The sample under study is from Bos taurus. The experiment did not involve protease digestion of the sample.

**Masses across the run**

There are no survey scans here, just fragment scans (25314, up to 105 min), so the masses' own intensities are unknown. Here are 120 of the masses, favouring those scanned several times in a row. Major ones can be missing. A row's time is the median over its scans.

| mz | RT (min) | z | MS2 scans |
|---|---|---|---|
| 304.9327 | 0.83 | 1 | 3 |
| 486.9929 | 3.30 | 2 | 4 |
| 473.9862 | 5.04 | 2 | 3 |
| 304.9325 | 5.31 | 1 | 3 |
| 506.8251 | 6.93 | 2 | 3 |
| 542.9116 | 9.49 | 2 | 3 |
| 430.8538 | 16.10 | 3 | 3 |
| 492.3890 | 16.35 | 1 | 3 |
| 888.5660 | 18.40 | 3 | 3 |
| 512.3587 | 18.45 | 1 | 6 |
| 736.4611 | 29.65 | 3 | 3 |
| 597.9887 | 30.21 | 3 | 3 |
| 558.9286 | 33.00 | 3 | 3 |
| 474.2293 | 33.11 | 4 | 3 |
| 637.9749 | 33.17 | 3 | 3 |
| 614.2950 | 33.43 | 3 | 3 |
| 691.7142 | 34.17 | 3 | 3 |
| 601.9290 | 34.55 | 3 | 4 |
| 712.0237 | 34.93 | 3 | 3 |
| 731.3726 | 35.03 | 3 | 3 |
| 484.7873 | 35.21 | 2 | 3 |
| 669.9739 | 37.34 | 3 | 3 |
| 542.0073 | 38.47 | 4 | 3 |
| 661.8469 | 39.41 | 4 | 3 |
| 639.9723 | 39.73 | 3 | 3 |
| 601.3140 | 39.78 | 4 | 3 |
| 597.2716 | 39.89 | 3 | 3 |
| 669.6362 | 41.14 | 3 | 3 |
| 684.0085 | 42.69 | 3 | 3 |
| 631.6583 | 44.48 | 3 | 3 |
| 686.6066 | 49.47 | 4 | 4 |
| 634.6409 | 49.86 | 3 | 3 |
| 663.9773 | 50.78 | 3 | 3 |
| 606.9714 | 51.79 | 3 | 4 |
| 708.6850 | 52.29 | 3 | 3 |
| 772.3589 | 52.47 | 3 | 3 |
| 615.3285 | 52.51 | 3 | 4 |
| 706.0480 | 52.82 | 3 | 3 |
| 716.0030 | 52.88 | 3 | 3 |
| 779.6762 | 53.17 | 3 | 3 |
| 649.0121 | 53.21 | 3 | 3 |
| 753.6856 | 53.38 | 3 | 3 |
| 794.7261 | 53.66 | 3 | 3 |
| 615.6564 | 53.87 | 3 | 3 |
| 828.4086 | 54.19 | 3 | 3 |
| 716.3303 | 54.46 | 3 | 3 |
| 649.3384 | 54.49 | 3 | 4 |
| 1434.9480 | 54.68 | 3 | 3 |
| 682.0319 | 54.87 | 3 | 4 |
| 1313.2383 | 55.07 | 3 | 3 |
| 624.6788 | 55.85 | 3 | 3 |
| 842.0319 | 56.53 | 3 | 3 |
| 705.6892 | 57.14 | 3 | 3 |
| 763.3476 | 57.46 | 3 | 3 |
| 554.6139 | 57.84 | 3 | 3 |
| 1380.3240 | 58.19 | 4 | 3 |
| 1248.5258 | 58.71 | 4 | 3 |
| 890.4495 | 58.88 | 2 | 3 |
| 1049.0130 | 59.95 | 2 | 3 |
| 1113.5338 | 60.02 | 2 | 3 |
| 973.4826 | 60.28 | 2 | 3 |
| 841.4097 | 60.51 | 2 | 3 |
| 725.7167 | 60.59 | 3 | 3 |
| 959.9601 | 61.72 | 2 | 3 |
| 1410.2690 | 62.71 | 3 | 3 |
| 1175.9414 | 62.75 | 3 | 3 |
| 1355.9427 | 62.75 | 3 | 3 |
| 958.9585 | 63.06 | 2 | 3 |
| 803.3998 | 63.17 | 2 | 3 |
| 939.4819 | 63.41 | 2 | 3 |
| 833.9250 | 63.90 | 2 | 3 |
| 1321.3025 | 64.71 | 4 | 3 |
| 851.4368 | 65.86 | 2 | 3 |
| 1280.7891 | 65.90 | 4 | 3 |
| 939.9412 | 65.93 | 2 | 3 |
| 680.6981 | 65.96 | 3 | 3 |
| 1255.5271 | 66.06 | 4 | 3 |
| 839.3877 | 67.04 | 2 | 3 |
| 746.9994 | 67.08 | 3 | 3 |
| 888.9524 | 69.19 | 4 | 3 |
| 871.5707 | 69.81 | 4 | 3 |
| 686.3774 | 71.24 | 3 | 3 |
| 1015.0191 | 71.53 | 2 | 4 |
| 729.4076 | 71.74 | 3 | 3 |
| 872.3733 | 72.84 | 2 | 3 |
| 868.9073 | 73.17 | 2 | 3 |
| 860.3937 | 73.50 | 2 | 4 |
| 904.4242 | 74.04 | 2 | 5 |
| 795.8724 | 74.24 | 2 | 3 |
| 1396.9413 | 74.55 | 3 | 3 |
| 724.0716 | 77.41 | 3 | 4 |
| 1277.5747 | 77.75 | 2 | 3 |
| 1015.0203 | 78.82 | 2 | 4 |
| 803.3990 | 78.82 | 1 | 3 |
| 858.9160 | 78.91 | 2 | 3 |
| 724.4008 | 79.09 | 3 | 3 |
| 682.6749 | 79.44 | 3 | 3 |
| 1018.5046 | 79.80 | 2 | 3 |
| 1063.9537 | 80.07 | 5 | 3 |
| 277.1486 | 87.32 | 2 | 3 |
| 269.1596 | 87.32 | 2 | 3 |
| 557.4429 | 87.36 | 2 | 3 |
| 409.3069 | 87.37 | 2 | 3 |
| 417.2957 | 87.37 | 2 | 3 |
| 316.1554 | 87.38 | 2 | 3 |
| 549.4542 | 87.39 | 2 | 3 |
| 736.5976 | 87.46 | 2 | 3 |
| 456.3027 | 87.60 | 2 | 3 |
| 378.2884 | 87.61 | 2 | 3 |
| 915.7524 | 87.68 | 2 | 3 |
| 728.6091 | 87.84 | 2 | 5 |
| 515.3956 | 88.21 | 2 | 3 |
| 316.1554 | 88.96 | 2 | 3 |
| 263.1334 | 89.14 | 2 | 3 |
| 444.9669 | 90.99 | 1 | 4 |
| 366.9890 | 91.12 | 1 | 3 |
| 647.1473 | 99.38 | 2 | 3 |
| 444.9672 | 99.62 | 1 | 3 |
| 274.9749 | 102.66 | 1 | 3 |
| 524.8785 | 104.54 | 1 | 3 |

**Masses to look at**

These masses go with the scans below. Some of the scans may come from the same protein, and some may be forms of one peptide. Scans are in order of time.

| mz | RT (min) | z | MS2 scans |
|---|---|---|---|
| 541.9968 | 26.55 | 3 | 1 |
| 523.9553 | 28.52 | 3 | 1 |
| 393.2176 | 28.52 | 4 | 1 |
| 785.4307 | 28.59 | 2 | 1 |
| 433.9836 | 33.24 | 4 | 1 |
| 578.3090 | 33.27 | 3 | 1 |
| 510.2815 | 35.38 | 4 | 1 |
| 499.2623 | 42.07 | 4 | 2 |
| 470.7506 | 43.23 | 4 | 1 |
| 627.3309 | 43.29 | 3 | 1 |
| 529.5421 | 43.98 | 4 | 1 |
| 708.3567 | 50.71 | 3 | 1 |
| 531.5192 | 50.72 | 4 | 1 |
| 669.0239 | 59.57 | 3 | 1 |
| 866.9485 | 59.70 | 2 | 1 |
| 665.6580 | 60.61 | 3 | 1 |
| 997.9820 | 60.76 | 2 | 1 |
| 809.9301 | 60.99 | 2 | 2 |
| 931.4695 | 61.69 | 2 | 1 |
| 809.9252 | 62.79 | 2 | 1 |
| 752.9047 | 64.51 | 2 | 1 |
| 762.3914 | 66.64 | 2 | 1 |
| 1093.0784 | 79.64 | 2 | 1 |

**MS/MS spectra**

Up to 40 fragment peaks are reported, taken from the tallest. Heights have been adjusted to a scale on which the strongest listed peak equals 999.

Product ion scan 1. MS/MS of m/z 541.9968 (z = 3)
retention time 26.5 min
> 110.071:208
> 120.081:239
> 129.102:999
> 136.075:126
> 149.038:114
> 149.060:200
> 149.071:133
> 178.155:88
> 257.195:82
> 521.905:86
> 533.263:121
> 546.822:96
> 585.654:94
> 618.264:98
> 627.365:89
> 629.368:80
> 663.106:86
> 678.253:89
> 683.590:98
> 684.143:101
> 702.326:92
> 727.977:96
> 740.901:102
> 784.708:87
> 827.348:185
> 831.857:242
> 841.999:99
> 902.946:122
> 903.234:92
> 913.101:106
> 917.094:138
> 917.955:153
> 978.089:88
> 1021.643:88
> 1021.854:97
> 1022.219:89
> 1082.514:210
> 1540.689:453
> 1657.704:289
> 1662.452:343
Top candidate: unknown

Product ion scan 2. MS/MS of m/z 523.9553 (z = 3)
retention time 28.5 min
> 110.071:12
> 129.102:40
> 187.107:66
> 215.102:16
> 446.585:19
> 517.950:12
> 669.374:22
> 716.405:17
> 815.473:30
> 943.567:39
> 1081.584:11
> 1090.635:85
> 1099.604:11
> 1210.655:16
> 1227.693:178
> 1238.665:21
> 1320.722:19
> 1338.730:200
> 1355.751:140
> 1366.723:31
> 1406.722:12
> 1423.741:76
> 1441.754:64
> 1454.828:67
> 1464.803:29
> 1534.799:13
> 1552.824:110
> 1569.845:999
Top candidate: DVQHFKVLRDGAGK
Assignment confidence: high
From: Growth factor receptor-bound protein 2 (GRB2, Q3T0F9)
Interpreted peaks: 110.071 -> H immonium | 129.102 -> y1-H2O | 187.107 -> a2 | 215.102 -> b2 | 517.950 -> precursor-H2O^3+ | 669.374 -> y12-H2O^2+ | 716.405 -> y7 | 815.473 -> y8 | 943.567 -> y9 | 1090.635 -> y10 | 1227.693 -> y11 | 1238.665 -> b10 | 1338.730 -> y12-NH3 | 1355.751 -> y12 | 1366.723 -> b12 | 1406.722 -> b13-NH3 | 1423.741 -> b13 | 1454.828 -> y13 | 1569.845 -> precursor

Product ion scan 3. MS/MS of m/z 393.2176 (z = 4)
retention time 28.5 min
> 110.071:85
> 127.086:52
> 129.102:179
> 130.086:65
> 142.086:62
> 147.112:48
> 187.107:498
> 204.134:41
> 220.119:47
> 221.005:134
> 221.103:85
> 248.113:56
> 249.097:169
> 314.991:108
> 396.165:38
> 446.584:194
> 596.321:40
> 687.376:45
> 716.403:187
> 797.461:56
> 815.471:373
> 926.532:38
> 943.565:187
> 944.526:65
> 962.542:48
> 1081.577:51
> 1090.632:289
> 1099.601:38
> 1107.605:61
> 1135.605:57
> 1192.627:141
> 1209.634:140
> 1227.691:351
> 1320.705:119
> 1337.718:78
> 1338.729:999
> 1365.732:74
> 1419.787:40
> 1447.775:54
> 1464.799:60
The same neutral mass as scan 2, at another charge and at about the same time. The peaks in common include that scan's y7, y8, y9, y10 and y11.
Top candidate: DVQHFKVLRDGAGK
Assignment confidence: high
From: Growth factor receptor-bound protein 2 (GRB2, Q3T0F9)
Interpreted peaks: 110.071 -> H immonium | 129.102 -> y1-H2O | 130.086 -> y1-NH3 | 147.112 -> y1 | 187.107 -> a2 | 204.134 -> y2 | 716.403 -> y7 | 797.461 -> y8-H2O | 815.471 -> y8 | 926.532 -> y9-NH3 | 943.565 -> y9 | 1090.632 -> y10 | 1227.691 -> y11 | 1338.729 -> y12-NH3

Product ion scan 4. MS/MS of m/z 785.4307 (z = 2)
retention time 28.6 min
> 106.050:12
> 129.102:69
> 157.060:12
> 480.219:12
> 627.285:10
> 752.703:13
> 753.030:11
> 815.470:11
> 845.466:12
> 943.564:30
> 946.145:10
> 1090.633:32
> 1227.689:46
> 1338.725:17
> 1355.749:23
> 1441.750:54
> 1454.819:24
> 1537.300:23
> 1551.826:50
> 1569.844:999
The same neutral mass as scan 2, at another charge and at about the same time. Shared peaks include that scan's y8, y9, y10, y11, y12 and y13.
Top candidate: DVQHFKVLRDGAGK
Assignment confidence: fairly high
From: Growth factor receptor-bound protein 2 (GRB2, Q3T0F9)
Interpreted peaks: 129.102 -> y1-H2O | 480.219 -> b4 | 627.285 -> b5 | 815.470 -> y8 | 943.564 -> y9 | 1090.633 -> y10 | 1227.689 -> y11 | 1338.725 -> y12-NH3 | 1355.749 -> y12 | 1454.819 -> y13 | 1569.844 -> precursor

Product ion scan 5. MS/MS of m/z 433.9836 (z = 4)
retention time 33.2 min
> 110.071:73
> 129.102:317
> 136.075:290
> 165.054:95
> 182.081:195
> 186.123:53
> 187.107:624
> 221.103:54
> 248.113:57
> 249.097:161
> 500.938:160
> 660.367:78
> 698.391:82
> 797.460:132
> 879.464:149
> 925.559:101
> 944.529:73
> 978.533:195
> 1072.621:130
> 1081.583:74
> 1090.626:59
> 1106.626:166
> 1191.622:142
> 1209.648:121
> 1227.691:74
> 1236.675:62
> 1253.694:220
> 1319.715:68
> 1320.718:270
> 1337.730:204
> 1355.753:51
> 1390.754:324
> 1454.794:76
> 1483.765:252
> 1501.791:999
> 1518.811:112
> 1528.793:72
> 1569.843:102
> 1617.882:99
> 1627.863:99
Against scan 4, the neutral mass is about 163.06 Da heavier. Moved by the same mass: scan 4's y8 to 978.533 (y9 here), y9 to 1106.626 (y10 here), y10 to 1253.694 (y11 here), y11 to 1390.754 (y12 here), y12 to 1518.811 (y13 here).
Top candidate: DVQHFKVLRDGAGKY
Assignment confidence: high
From: Growth factor receptor-bound protein 2 (GRB2, Q3T0F9)
Interpreted peaks: 110.071 -> H immonium | 136.075 -> Y immonium | 182.081 -> y1 | 186.123 -> internal GK | 187.107 -> a2 | 879.464 -> y8 | 978.533 -> y9 | 1106.626 -> y10 | 1236.675 -> y11-NH3 | 1253.694 -> y11 | 1390.754 -> y12 | 1501.791 -> y13-NH3 | 1518.811 -> y13 | 1617.882 -> y14

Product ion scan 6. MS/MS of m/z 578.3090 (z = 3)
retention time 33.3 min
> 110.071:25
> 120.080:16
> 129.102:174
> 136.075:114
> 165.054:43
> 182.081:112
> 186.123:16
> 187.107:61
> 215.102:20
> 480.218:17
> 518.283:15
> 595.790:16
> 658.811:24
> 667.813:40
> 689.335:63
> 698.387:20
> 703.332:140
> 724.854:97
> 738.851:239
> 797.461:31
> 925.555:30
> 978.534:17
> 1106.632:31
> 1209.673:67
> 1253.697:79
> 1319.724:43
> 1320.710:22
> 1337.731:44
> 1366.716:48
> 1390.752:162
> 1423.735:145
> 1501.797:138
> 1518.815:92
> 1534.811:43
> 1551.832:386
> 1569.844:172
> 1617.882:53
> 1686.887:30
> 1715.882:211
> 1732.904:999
Same neutral mass as scan 5, at another charge and at about the same time. The peaks in common include that scan's y1, y9, y10, y11, y12, y13 and y14.
Top candidate: DVQHFKVLRDGAGKY
Assignment confidence: high
From: Growth factor receptor-bound protein 2 (GRB2, Q3T0F9)
Interpreted peaks: 110.071 -> H immonium | 120.080 -> F immonium | 136.075 -> Y immonium | 182.081 -> y1 | 187.107 -> a2 | 215.102 -> b2 | 480.218 -> b4 | 978.534 -> y9 | 1106.632 -> y10 | 1253.697 -> y11 | 1366.716 -> b12 | 1390.752 -> y12 | 1423.735 -> b13 | 1501.797 -> y13-NH3 | 1518.815 -> y13 | 1534.811 -> b14-NH3 | 1551.832 -> b14 | 1617.882 -> y14 | 1732.904 -> precursor

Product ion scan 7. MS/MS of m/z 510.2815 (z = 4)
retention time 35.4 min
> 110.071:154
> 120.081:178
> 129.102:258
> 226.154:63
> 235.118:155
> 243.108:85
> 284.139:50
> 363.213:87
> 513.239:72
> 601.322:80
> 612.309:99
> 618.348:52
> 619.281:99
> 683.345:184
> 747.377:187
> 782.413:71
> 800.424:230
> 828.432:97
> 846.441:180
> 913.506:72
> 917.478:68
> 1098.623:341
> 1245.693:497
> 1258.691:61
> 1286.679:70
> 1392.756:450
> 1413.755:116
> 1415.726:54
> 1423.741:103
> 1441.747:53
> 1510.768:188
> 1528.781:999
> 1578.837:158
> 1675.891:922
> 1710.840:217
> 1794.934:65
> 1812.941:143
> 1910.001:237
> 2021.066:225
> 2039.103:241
Top candidate: KPHPWFFGKIPRAKAEE
Assignment confidence: high
From: Growth factor receptor-bound protein 2 (GRB2, Q3T0F9)
Interpreted peaks: 110.071 -> H immonium | 120.081 -> F immonium | 226.154 -> b2 | 235.118 -> internal PH | 284.139 -> internal PW | 363.213 -> b3 | 782.413 -> y7-H2O | 800.424 -> y7 | 913.506 -> y8 | 1098.623 -> y10 | 1245.693 -> y11 | 1392.756 -> y12 | 1578.837 -> y13 | 1675.891 -> y14 | 1794.934 -> y15-H2O | 1812.941 -> y15 | 1910.001 -> y16

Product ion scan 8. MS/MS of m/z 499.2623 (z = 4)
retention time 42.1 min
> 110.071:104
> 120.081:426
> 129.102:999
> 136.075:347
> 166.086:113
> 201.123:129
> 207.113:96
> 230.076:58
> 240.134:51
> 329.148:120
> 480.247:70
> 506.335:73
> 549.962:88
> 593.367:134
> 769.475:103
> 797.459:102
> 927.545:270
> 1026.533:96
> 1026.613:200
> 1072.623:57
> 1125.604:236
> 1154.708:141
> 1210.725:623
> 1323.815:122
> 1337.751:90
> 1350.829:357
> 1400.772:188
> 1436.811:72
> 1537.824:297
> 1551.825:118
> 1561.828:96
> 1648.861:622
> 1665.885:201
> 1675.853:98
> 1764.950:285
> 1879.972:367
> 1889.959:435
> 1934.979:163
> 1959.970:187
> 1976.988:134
Top candidate: NDVQHFKVLRDGAGKYF
Assignment confidence: high
From: Growth factor receptor-bound protein 2 (GRB2, Q3T0F9)
Interpreted peaks: 110.071 -> H immonium | 120.081 -> F immonium | 136.075 -> Y immonium | 166.086 -> y1 | 230.076 -> b2 | 329.148 -> b3 | 1026.533 -> y9 | 1125.604 -> y10 | 1400.772 -> y12 | 1537.824 -> y13 | 1648.861 -> b15-NH3 | 1665.885 -> b15 | 1764.950 -> y15 | 1879.972 -> y16

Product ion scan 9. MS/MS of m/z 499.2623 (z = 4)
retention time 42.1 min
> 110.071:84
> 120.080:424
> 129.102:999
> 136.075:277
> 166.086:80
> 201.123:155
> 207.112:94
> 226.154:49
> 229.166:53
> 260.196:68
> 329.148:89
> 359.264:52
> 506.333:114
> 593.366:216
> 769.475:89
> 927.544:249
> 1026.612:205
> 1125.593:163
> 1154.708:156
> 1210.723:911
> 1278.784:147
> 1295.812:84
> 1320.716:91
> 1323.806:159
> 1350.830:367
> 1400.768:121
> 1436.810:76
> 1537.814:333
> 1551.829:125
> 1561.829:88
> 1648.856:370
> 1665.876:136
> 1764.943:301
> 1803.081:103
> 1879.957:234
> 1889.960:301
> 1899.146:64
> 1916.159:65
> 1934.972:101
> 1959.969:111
Same precursor as scan 8 and at about the same time. Recurring here: that scan's b3, b15, y1, y10, y12, y15 and y16.
Top candidate: NDVQHFKVLRDGAGKYF
Assignment confidence: high
From: Growth factor receptor-bound protein 2 (GRB2, Q3T0F9)
Interpreted peaks: 110.071 -> H immonium | 120.080 -> F immonium | 136.075 -> Y immonium | 166.086 -> y1 | 329.148 -> b3 | 1125.593 -> y10 | 1400.768 -> y12 | 1537.814 -> b14 | 1648.856 -> b15-NH3 | 1665.876 -> b15 | 1764.943 -> y15 | 1879.957 -> y16

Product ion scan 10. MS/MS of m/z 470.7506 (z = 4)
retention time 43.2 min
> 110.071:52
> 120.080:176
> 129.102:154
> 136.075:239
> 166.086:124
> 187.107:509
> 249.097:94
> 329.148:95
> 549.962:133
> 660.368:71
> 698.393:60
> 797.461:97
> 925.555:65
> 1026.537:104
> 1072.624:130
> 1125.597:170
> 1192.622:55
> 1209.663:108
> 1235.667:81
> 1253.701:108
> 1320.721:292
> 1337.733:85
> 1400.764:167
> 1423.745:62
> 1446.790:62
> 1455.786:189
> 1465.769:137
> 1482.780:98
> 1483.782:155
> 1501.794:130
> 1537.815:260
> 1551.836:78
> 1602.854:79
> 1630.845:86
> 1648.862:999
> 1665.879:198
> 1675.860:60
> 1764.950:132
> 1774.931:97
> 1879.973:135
Against scan 8, this peptide measures about 114.05 Da lighter. The peaks in common include that scan's y1, y9, y10, y12, y13 and y15. Shifted by that mass: scan 8's b15 to 1551.836 (b14 here).
Top candidate: DVQHFKVLRDGAGKYF
Assignment confidence: high
From: Growth factor receptor-bound protein 2 (GRB2, Q3T0F9)
Interpreted peaks: 110.071 -> H immonium | 120.080 -> F immonium | 136.075 -> Y immonium | 166.086 -> y1 | 187.107 -> a2 | 329.148 -> y2 | 1026.537 -> y9 | 1125.597 -> y10 | 1253.701 -> y11 | 1400.764 -> y12 | 1423.745 -> b13 | 1537.815 -> y13 | 1551.836 -> b14 | 1648.862 -> y14-NH3 | 1665.879 -> y14 | 1764.950 -> y15 | 1879.973 -> precursor

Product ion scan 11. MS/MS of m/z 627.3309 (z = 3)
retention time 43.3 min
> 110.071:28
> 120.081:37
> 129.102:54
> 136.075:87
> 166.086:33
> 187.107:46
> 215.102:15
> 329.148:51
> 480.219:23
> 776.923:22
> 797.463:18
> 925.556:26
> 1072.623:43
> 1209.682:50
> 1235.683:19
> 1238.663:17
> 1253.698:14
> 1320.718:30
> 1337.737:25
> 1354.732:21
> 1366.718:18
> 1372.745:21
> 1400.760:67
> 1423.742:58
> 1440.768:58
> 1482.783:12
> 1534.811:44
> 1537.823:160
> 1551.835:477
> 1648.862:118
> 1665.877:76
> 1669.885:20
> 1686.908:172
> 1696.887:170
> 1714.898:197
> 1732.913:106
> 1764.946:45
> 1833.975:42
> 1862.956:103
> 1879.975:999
Same neutral mass as scan 10, at another charge and at about the same time. The peaks in common include scan 10's b14, y1, y2, y11, y12, y13, y14 and y15.
Top candidate: DVQHFKVLRDGAGKYF
Assignment confidence: high
From: Growth factor receptor-bound protein 2 (GRB2, Q3T0F9)
Interpreted peaks: 110.071 -> H immonium | 120.081 -> F immonium | 136.075 -> Y immonium | 166.086 -> y1 | 187.107 -> a2 | 215.102 -> b2 | 329.148 -> y2 | 480.219 -> b4 | 1235.683 -> y11-H2O | 1238.663 -> b10 | 1253.698 -> y11 | 1366.718 -> b12 | 1400.760 -> y12 | 1423.742 -> b13 | 1534.811 -> b14-NH3 | 1537.823 -> y13 | 1551.835 -> b14 | 1648.862 -> y14-NH3 | 1665.877 -> y14 | 1686.908 -> a15 | 1696.887 -> b15-H2O | 1714.898 -> b15 | 1764.946 -> y15 | 1879.975 -> precursor

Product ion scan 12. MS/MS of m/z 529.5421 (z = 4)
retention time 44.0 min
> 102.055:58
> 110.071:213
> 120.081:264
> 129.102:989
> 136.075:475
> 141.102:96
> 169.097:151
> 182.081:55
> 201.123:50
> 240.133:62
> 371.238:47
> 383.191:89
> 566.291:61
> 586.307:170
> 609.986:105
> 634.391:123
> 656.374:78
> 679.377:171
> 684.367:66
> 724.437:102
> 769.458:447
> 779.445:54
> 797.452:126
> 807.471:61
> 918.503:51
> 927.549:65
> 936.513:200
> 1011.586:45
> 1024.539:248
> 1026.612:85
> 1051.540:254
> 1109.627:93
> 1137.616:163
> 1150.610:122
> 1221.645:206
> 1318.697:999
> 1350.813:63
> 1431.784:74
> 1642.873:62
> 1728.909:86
Top candidate: YKKTYLPAVDEKIRDIY
Assignment confidence: high
From: Apolipoprotein C-II (APOC2, P19034)
Interpreted peaks: 102.055 -> E immonium | 136.075 -> Y immonium | 141.102 -> internal PA-CO | 169.097 -> internal PA | 182.081 -> y1 | 383.191 -> internal PAVD | 566.291 -> y4 | 656.374 -> a5 | 679.377 -> y5 | 684.367 -> b5 | 769.458 -> a6 | 779.445 -> b6-H2O | 797.452 -> b6 | 807.471 -> y6 | 918.503 -> y7-H2O | 936.513 -> y7 | 1051.540 -> y8 | 1150.610 -> y9 | 1221.645 -> y10 | 1318.697 -> y11 | 1431.784 -> y12

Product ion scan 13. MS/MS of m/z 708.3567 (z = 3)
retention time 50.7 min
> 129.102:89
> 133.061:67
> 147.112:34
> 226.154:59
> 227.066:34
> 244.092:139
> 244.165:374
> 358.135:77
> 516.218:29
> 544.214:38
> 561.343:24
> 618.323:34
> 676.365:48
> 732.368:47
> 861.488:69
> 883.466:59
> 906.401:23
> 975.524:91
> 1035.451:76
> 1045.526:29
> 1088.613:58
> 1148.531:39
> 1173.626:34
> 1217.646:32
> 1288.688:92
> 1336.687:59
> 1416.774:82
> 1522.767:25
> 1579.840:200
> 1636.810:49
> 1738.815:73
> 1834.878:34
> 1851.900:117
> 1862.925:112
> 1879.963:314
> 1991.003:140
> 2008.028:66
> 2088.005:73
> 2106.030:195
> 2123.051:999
Top candidate: DQNWYKAELNGKDGFIPK
Assignment confidence: high
From: Growth factor receptor-bound protein 2 (GRB2, Q3T0F9)
Interpreted peaks: 129.102 -> y1-H2O | 147.112 -> y1 | 226.154 -> y2-H2O | 227.066 -> b2-NH3 | 244.092 -> b2 | 244.165 -> y2 | 358.135 -> b3 | 516.218 -> a4 | 544.214 -> b4 | 561.343 -> y5 | 676.365 -> y6 | 861.488 -> y8 | 883.466 -> y15^2+ | 906.401 -> b7 | 975.524 -> y9 | 1035.451 -> b8 | 1088.613 -> y10 | 1148.531 -> b9 | 1217.646 -> y11 | 1288.688 -> y12 | 1416.774 -> y13 | 1579.840 -> y14 | 1862.925 -> y16-NH3 | 1879.963 -> y16 | 1991.003 -> y17-NH3 | 2008.028 -> y17 | 2123.051 -> precursor

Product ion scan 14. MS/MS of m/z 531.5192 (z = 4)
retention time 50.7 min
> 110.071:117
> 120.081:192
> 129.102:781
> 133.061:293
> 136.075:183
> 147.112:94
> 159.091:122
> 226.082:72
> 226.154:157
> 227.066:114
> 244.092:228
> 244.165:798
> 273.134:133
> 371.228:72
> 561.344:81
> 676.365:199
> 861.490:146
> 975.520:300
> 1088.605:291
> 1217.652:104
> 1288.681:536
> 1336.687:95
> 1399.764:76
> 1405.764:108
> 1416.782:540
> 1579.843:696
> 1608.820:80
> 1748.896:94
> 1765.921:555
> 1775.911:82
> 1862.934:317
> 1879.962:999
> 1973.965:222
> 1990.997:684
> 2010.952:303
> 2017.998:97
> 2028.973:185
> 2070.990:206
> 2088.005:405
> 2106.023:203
The same neutral mass as scan 13, in a different charge state and at about the same time. Shared peaks include that scan's y6, y9, y10, y11, y12, y13, y14 and y16.
Top candidate: DQNWYKAELNGKDGFIPK
Assignment confidence: high
From: Growth factor receptor-bound protein 2 (GRB2, Q3T0F9)
Interpreted peaks: 120.081 -> F immonium | 129.102 -> y1-H2O | 136.075 -> Y immonium | 147.112 -> y1 | 159.091 -> W immonium | 226.082 -> b2-H2O | 226.154 -> y2-H2O | 227.066 -> b2-NH3 | 244.092 -> b2 | 244.165 -> y2 | 676.365 -> y6 | 975.520 -> y9 | 1088.605 -> y10 | 1217.652 -> y11 | 1288.681 -> y12 | 1399.764 -> y13-NH3 | 1416.782 -> y13 | 1579.843 -> y14 | 1748.896 -> y15-NH3 | 1765.921 -> y15 | 1862.934 -> y16-NH3 | 1879.962 -> y16 | 1990.997 -> y17-NH3

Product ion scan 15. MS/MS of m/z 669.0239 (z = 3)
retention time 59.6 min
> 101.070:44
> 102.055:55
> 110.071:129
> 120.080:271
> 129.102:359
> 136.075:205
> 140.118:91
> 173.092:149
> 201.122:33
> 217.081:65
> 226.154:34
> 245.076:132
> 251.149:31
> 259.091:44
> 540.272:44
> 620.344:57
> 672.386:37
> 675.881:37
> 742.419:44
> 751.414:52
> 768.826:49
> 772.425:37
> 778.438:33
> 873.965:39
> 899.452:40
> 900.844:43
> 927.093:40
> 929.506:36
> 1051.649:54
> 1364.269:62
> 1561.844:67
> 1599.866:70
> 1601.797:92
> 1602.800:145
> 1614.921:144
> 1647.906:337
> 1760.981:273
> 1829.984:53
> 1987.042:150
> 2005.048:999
Top candidate: DELSFKRGDILKVLNEE
Assignment confidence: fairly high
From: Growth factor receptor-bound protein 2 (GRB2, Q3T0F9)
Interpreted peaks: 102.055 -> E immonium | 120.080 -> F immonium | 217.081 -> a2 | 245.076 -> b2 | 259.091 -> y2-H2O | 742.419 -> b13-H2O^2+ | 751.414 -> b13^2+ | 772.425 -> y13-NH3^2+ | 929.506 -> b16^2+ | 1614.921 -> b14 | 1647.906 -> y14 | 1760.981 -> y15 | 2005.048 -> precursor

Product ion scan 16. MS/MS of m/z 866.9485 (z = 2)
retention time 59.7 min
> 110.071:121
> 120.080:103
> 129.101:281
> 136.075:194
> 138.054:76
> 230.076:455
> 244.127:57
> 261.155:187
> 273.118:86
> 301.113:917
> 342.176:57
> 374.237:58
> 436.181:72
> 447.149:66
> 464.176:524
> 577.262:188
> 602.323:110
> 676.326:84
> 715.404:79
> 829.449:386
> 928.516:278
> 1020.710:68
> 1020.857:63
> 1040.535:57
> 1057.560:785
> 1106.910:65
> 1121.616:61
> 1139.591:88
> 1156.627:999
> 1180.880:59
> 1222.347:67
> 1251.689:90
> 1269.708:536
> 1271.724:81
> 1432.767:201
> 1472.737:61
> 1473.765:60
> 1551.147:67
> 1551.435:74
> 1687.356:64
Top candidate: NDAYLVEVNLNNIKN
Assignment confidence: high
From: Tropomodulin 3 (TMOD3, A0AAA9RRS3)
Interpreted peaks: 136.075 -> Y immonium | 230.076 -> b2 | 244.127 -> y2-NH3 | 261.155 -> y2 | 273.118 -> a3 | 301.113 -> b3 | 342.176 -> internal NLN | 374.237 -> y3 | 436.181 -> a4 | 447.149 -> b4-NH3 | 464.176 -> b4 | 577.262 -> b5 | 602.323 -> y5 | 676.326 -> b6 | 715.404 -> y6 | 829.449 -> y7 | 928.516 -> y8 | 1040.535 -> y9-NH3 | 1057.560 -> y9 | 1139.591 -> y10-NH3 | 1156.627 -> y10 | 1251.689 -> y11-H2O | 1269.708 -> y11 | 1432.767 -> y12 | 1472.737 -> b13

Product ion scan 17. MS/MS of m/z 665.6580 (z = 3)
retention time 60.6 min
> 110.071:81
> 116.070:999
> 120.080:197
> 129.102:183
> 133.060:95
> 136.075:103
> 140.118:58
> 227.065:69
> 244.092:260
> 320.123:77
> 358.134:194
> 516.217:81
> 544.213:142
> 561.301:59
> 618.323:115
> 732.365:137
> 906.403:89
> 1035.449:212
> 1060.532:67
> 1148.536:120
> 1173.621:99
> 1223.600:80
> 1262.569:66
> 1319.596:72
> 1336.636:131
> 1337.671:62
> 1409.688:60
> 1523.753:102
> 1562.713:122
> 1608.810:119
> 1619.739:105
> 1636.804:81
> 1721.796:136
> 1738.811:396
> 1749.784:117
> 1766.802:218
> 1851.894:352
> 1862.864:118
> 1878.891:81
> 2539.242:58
Against scan 13, the neutral mass is about 128.10 Da lighter. The peaks in common include that scan's b2, b3, b4, b7, b8 and b9. Shifted by that mass: scan 13's y2 to 116.070 (y1 here).
Top candidate: DQNWYKAELNGKDGFIP
Assignment confidence: high
From: Growth factor receptor-bound protein 2 (GRB2, Q3T0F9)
Interpreted peaks: 116.070 -> y1 | 120.080 -> F immonium | 136.075 -> Y immonium | 227.065 -> b2-NH3 | 244.092 -> b2 | 320.123 -> internal DGF | 358.134 -> b3 | 516.217 -> a4 | 544.213 -> b4 | 906.403 -> b7 | 1035.449 -> b8 | 1148.536 -> b9 | 1262.569 -> b10 | 1319.596 -> b11 | 1562.713 -> b13 | 1619.739 -> b14 | 1738.811 -> a15 | 1749.784 -> b15-NH3 | 1766.802 -> b15 | 1862.864 -> b16-NH3

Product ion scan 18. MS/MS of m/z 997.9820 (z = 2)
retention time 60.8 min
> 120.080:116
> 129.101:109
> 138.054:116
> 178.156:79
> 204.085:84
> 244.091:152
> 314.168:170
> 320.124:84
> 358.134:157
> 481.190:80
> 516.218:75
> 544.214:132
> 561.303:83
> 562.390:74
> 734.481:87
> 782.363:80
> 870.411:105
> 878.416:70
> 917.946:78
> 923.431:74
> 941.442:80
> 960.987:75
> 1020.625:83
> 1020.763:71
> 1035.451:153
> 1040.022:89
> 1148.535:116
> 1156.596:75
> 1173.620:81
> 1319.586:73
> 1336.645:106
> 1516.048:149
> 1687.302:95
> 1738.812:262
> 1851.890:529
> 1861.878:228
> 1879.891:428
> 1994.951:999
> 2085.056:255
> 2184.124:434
The same neutral mass as scan 17, in a different charge state and at about the same time. Recurring here: that scan's b2, b3, b4, b8, b9 and b11.
Top candidate: DQNWYKAELNGKDGFIP
Assignment confidence: fairly high
From: Growth factor receptor-bound protein 2 (GRB2, Q3T0F9)
Interpreted peaks: 120.080 -> F immonium | 244.091 -> b2 | 314.168 -> internal AEL | 320.124 -> internal DGF | 358.134 -> b3 | 516.218 -> a4 | 544.214 -> b4 | 1035.451 -> b8 | 1148.535 -> b9 | 1319.586 -> b11 | 1851.890 -> a16 | 1861.878 -> b16-H2O | 1879.891 -> b16 | 1994.951 -> precursor

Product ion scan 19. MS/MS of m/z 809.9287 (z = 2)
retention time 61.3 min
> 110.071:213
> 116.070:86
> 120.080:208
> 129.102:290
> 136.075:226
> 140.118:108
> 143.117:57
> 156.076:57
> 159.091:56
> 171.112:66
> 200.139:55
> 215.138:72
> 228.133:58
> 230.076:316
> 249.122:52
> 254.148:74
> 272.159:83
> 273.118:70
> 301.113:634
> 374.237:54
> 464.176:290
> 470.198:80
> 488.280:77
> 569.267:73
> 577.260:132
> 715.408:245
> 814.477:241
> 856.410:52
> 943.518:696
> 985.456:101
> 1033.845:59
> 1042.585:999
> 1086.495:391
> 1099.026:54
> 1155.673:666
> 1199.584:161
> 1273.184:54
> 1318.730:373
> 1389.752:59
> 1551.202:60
Compared with scan 16, the neutral mass is about 114.04 Da lighter. The peaks in common include scan 16's b2, b3, b4 and b5. Shifted by that mass: scan 16's y5 to 488.280 (y4 here), y7 to 715.408 (y6 here), y8 to 814.477 (y7 here), y9 to 943.518 (y8 here), y10 to 1042.585 (y9 here).
Top candidate: NDAYLVEVNLNNIK
Assignment confidence: high
From: Tropomodulin 3 (TMOD3, A0AAA9RRS3)
Interpreted peaks: 129.102 -> y1-H2O | 136.075 -> Y immonium | 200.139 -> internal NL-CO | 228.133 -> internal NL | 230.076 -> b2 | 273.118 -> a3 | 301.113 -> b3 | 374.237 -> y3 | 464.176 -> b4 | 488.280 -> y4 | 577.260 -> b5 | 715.408 -> y6 | 814.477 -> y7 | 943.518 -> y8 | 1042.585 -> y9 | 1155.673 -> y10 | 1318.730 -> y11
Probably co-isolated: AVTFITESSLVAAGHD (2+), giving 171.112 -> b2 | 272.159 -> b3 | 470.198 -> y5 | 569.267 -> y6 | 856.410 -> y9 | 985.456 -> y10 | 1086.495 -> y11 | 1199.584 -> y12

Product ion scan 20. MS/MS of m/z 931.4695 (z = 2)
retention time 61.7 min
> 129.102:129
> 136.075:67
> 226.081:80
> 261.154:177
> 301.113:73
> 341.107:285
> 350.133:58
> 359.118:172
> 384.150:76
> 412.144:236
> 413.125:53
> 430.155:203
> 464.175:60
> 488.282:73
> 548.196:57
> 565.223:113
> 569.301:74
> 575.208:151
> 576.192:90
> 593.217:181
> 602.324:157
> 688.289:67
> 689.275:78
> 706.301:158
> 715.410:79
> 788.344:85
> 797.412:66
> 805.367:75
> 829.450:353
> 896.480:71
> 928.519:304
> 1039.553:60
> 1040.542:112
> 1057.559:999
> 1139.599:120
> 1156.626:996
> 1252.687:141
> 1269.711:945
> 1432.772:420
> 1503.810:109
Compared with scan 16, this peptide measures about 129.04 Da heavier. Recurring here: that scan's y5, y6, y7, y8, y9, y10, y11 and y12. Shifted by that mass: scan 16's b2 to 359.118 (b3 here), b3 to 430.155 (b4 here), b4 to 593.217 (b5 here), b5 to 706.301 (b6 here), b6 to 805.367 (b7 here).
Top candidate: ENDAYLVEVNLNNIKN
Assignment confidence: high
From: Tropomodulin 3 (TMOD3, A0AAA9RRS3)
Interpreted peaks: 136.075 -> Y immonium | 226.081 -> b2-H2O | 261.154 -> y2 | 301.113 -> internal NDA | 341.107 -> b3-H2O | 350.133 -> internal DAY | 359.118 -> b3 | 412.144 -> b4-H2O | 413.125 -> b4-NH3 | 430.155 -> b4 | 464.175 -> internal NDAY | 488.282 -> y4 | 565.223 -> a5 | 575.208 -> b5-H2O | 576.192 -> b5-NH3 | 593.217 -> b5 | 602.324 -> y5 | 688.289 -> b6-H2O | 689.275 -> b6-NH3 | 706.301 -> b6 | 715.410 -> y6 | 788.344 -> b7-NH3 | 805.367 -> b7 | 829.450 -> y7 | 928.519 -> y8 | 1039.553 -> y9-H2O | 1040.542 -> y9-NH3 | 1057.559 -> y9 | 1139.599 -> y10-NH3 | 1156.626 -> y10 | 1252.687 -> y11-NH3 | 1269.711 -> y11 | 1432.772 -> y12 | 1503.810 -> y13

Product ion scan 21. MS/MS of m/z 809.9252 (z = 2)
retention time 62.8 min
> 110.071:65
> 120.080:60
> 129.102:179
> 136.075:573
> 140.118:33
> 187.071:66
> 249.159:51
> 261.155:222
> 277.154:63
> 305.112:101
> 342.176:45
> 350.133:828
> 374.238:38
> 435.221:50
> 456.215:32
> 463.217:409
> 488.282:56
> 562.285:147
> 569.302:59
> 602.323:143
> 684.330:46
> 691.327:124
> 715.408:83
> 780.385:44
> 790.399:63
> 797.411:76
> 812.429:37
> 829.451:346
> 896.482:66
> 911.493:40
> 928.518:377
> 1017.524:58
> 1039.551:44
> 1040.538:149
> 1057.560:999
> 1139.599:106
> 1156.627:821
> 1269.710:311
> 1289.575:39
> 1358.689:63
Compared with scan 16, the neutral mass is about 114.05 Da lighter. The peaks in common include that scan's y3, y5, y6, y7, y8, y9, y10 and y11. Shifted by that mass: scan 16's b3 to 187.071 (b2 here), b4 to 350.133 (b3 here), b5 to 463.217 (b4 here), b6 to 562.285 (b5 here), b13 to 1358.689 (b12 here).
Top candidate: DAYLVEVNLNNIKN
Assignment confidence: high
From: Tropomodulin 3 (TMOD3, A0AAA9RRS3)
Interpreted peaks: 136.075 -> Y immonium | 187.071 -> b2 | 249.159 -> internal YL-CO | 261.155 -> y2 | 277.154 -> internal YL | 342.176 -> internal NLN | 350.133 -> b3 | 374.238 -> y3 | 435.221 -> a4 | 456.215 -> internal NLNN | 463.217 -> b4 | 488.282 -> y4 | 562.285 -> b5 | 602.323 -> y5 | 691.327 -> b6 | 715.408 -> y6 | 790.399 -> b7 | 812.429 -> y7-NH3 | 829.451 -> y7 | 911.493 -> y8-NH3 | 928.518 -> y8 | 1017.524 -> b9 | 1039.551 -> y9-H2O | 1040.538 -> y9-NH3 | 1057.560 -> y9 | 1139.599 -> y10-NH3 | 1156.627 -> y10 | 1269.710 -> y11 | 1358.689 -> b12

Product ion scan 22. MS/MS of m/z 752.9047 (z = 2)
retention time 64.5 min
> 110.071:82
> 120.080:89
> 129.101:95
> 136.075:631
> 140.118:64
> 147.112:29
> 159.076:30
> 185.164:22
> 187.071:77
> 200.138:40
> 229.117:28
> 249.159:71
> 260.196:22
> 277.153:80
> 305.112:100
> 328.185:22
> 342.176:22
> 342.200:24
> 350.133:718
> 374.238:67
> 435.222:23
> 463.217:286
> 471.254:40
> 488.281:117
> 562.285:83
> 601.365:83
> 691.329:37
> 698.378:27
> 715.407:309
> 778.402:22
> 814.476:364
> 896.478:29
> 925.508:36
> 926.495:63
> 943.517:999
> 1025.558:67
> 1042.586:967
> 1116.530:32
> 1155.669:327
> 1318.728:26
Against scan 21, the neutral mass is about 114.04 Da lighter. The peaks in common include scan 21's b2, b3, b4, b5 and b6. Moved by the same mass: that scan's y2 to 147.112 (y1 here), y3 to 260.196 (y2 here), y4 to 374.238 (y3 here), y5 to 488.281 (y4 here), y6 to 601.365 (y5 here).
Top candidate: DAYLVEVNLNNIK
Assignment confidence: high
From: Tropomodulin 3 (TMOD3, A0AAA9RRS3)
Interpreted peaks: 129.101 -> y1-H2O | 136.075 -> Y immonium | 147.112 -> y1 | 159.076 -> a2 | 187.071 -> b2 | 229.117 -> internal VE | 249.159 -> internal YL-CO | 260.196 -> y2 | 277.153 -> internal YL | 328.185 -> internal VEV | 342.176 -> internal NLN | 342.200 -> internal LVE | 350.133 -> b3 | 374.238 -> y3 | 435.222 -> a4 | 463.217 -> b4 | 471.254 -> y4-NH3 | 488.281 -> y4 | 562.285 -> b5 | 601.365 -> y5 | 691.329 -> b6 | 698.378 -> y6-NH3 | 715.407 -> y6 | 814.476 -> y7 | 925.508 -> y8-H2O | 926.495 -> y8-NH3 | 943.517 -> y8 | 1025.558 -> y9-NH3 | 1042.586 -> y9 | 1155.669 -> y10 | 1318.728 -> y11

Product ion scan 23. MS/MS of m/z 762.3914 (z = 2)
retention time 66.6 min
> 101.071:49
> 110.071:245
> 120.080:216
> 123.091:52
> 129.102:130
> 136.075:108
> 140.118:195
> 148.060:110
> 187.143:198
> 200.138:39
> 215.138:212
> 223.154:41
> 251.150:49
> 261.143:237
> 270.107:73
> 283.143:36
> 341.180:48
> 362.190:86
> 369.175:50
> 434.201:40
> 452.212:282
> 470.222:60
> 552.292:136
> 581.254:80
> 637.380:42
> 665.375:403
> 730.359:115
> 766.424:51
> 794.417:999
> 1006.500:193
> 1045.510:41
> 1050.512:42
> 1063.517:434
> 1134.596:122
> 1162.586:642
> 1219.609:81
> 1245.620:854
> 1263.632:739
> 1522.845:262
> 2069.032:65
Top candidate: KELFFQPGTNTIE
Assignment confidence: low
Interpreted peaks: 101.071 -> Q immonium | 120.080 -> F immonium | 148.060 -> y1 | 187.143 -> internal TI-CO | 215.138 -> internal TI | 261.143 -> y2 | 362.190 -> y3 | 1134.596 -> a10 | 1162.586 -> b10 | 1245.620 -> b11-H2O | 1263.632 -> b11

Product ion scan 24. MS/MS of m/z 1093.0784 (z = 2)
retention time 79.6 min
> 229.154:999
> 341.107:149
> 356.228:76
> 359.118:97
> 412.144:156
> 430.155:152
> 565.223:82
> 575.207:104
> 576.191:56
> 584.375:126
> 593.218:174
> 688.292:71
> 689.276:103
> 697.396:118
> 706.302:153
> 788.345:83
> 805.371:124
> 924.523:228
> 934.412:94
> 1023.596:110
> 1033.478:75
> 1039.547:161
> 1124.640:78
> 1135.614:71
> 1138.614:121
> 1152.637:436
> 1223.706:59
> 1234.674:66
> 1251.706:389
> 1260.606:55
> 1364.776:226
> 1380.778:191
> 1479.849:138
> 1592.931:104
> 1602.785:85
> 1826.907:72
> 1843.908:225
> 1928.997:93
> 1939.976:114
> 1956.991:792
Compared with scan 20, this peptide measures about 323.22 Da heavier. Shared peaks include scan 20's b3, b4, b5, b6 and b7. Moved by the same mass: that scan's y2 to 584.375 (y5 here), y9 to 1380.778 (y12 here), y10 to 1479.849 (y13 here), y11 to 1592.931 (y14 here).
Top candidate: ENDAYLVEVNLNNIKNIPI
Assignment confidence: high
From: Tropomodulin 3 (TMOD3, A0AAA9RRS3)
Interpreted peaks: 229.154 -> y2 | 341.107 -> b3-H2O | 356.228 -> internal NIK | 359.118 -> b3 | 412.144 -> b4-H2O | 430.155 -> b4 | 565.223 -> a5 | 575.207 -> b5-H2O | 576.191 -> b5-NH3 | 584.375 -> y5 | 593.218 -> b5 | 688.292 -> b6-H2O | 689.276 -> b6-NH3 | 706.302 -> b6 | 788.345 -> b7-NH3 | 805.371 -> b7 | 934.412 -> b8 | 1033.478 -> b9 | 1260.606 -> b11 | 1380.778 -> y12 | 1479.849 -> y13 | 1592.931 -> y14 | 1843.908 -> b16 | 1928.997 -> a17 | 1939.976 -> b17-NH3 | 1956.991 -> b17

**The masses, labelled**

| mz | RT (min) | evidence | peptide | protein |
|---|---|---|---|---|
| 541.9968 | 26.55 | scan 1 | not assigned | - |
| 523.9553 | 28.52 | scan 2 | DVQHFKVLRDGAGK | GRB2 |
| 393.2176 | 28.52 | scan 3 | DVQHFKVLRDGAGK | GRB2 |
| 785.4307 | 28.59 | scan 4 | DVQHFKVLRDGAGK | GRB2 |
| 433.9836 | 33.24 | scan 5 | DVQHFKVLRDGAGKY | GRB2 |
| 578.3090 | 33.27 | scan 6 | DVQHFKVLRDGAGKY | GRB2 |
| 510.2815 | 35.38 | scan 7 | KPHPWFFGKIPRAKAEE | GRB2 |
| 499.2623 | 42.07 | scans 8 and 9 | NDVQHFKVLRDGAGKYF | GRB2 |
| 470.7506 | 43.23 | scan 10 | DVQHFKVLRDGAGKYF | GRB2 |
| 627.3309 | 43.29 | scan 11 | DVQHFKVLRDGAGKYF | GRB2 |
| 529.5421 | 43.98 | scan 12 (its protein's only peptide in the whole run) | YKKTYLPAVDEKIRDIY | APOC2 (rests on one peptide) |
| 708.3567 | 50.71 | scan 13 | DQNWYKAELNGKDGFIPK | GRB2 |
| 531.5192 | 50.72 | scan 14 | DQNWYKAELNGKDGFIPK | GRB2 |
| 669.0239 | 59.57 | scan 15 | DELSFKRGDILKVLNEE | GRB2 |
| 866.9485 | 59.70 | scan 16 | NDAYLVEVNLNNIKN | TMOD3 |
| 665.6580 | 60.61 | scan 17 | DQNWYKAELNGKDGFIP | GRB2 |
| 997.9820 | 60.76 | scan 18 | DQNWYKAELNGKDGFIP | GRB2 |
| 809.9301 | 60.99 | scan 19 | NDAYLVEVNLNNIK | TMOD3 |
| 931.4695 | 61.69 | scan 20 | ENDAYLVEVNLNNIKN | TMOD3 |
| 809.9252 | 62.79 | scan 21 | DAYLVEVNLNNIKN | TMOD3 |
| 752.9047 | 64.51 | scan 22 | DAYLVEVNLNNIK | TMOD3 |
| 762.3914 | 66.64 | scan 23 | KELFFQPGTNTIE (uncertain) | - |
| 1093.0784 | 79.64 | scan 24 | ENDAYLVEVNLNNIKNIPI | TMOD3 |

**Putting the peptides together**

- Scans 2, 3, 4, 5, 6, 7, 8, 9, 10, 11, 13, 14, 15, 17 and 18: 8 peptides of Growth factor receptor-bound protein 2 (GRB2, Q3T0F9). These scans cover residues 15-31, 33-50, 56-72 and 103-119 of its 217 residues.
- Scans 16, 19, 20, 21, 22 and 24: 6 peptides of Tropomodulin 3 (TMOD3, A0AAA9RRS3). These scans cover residues 195-213 of its 389 residues.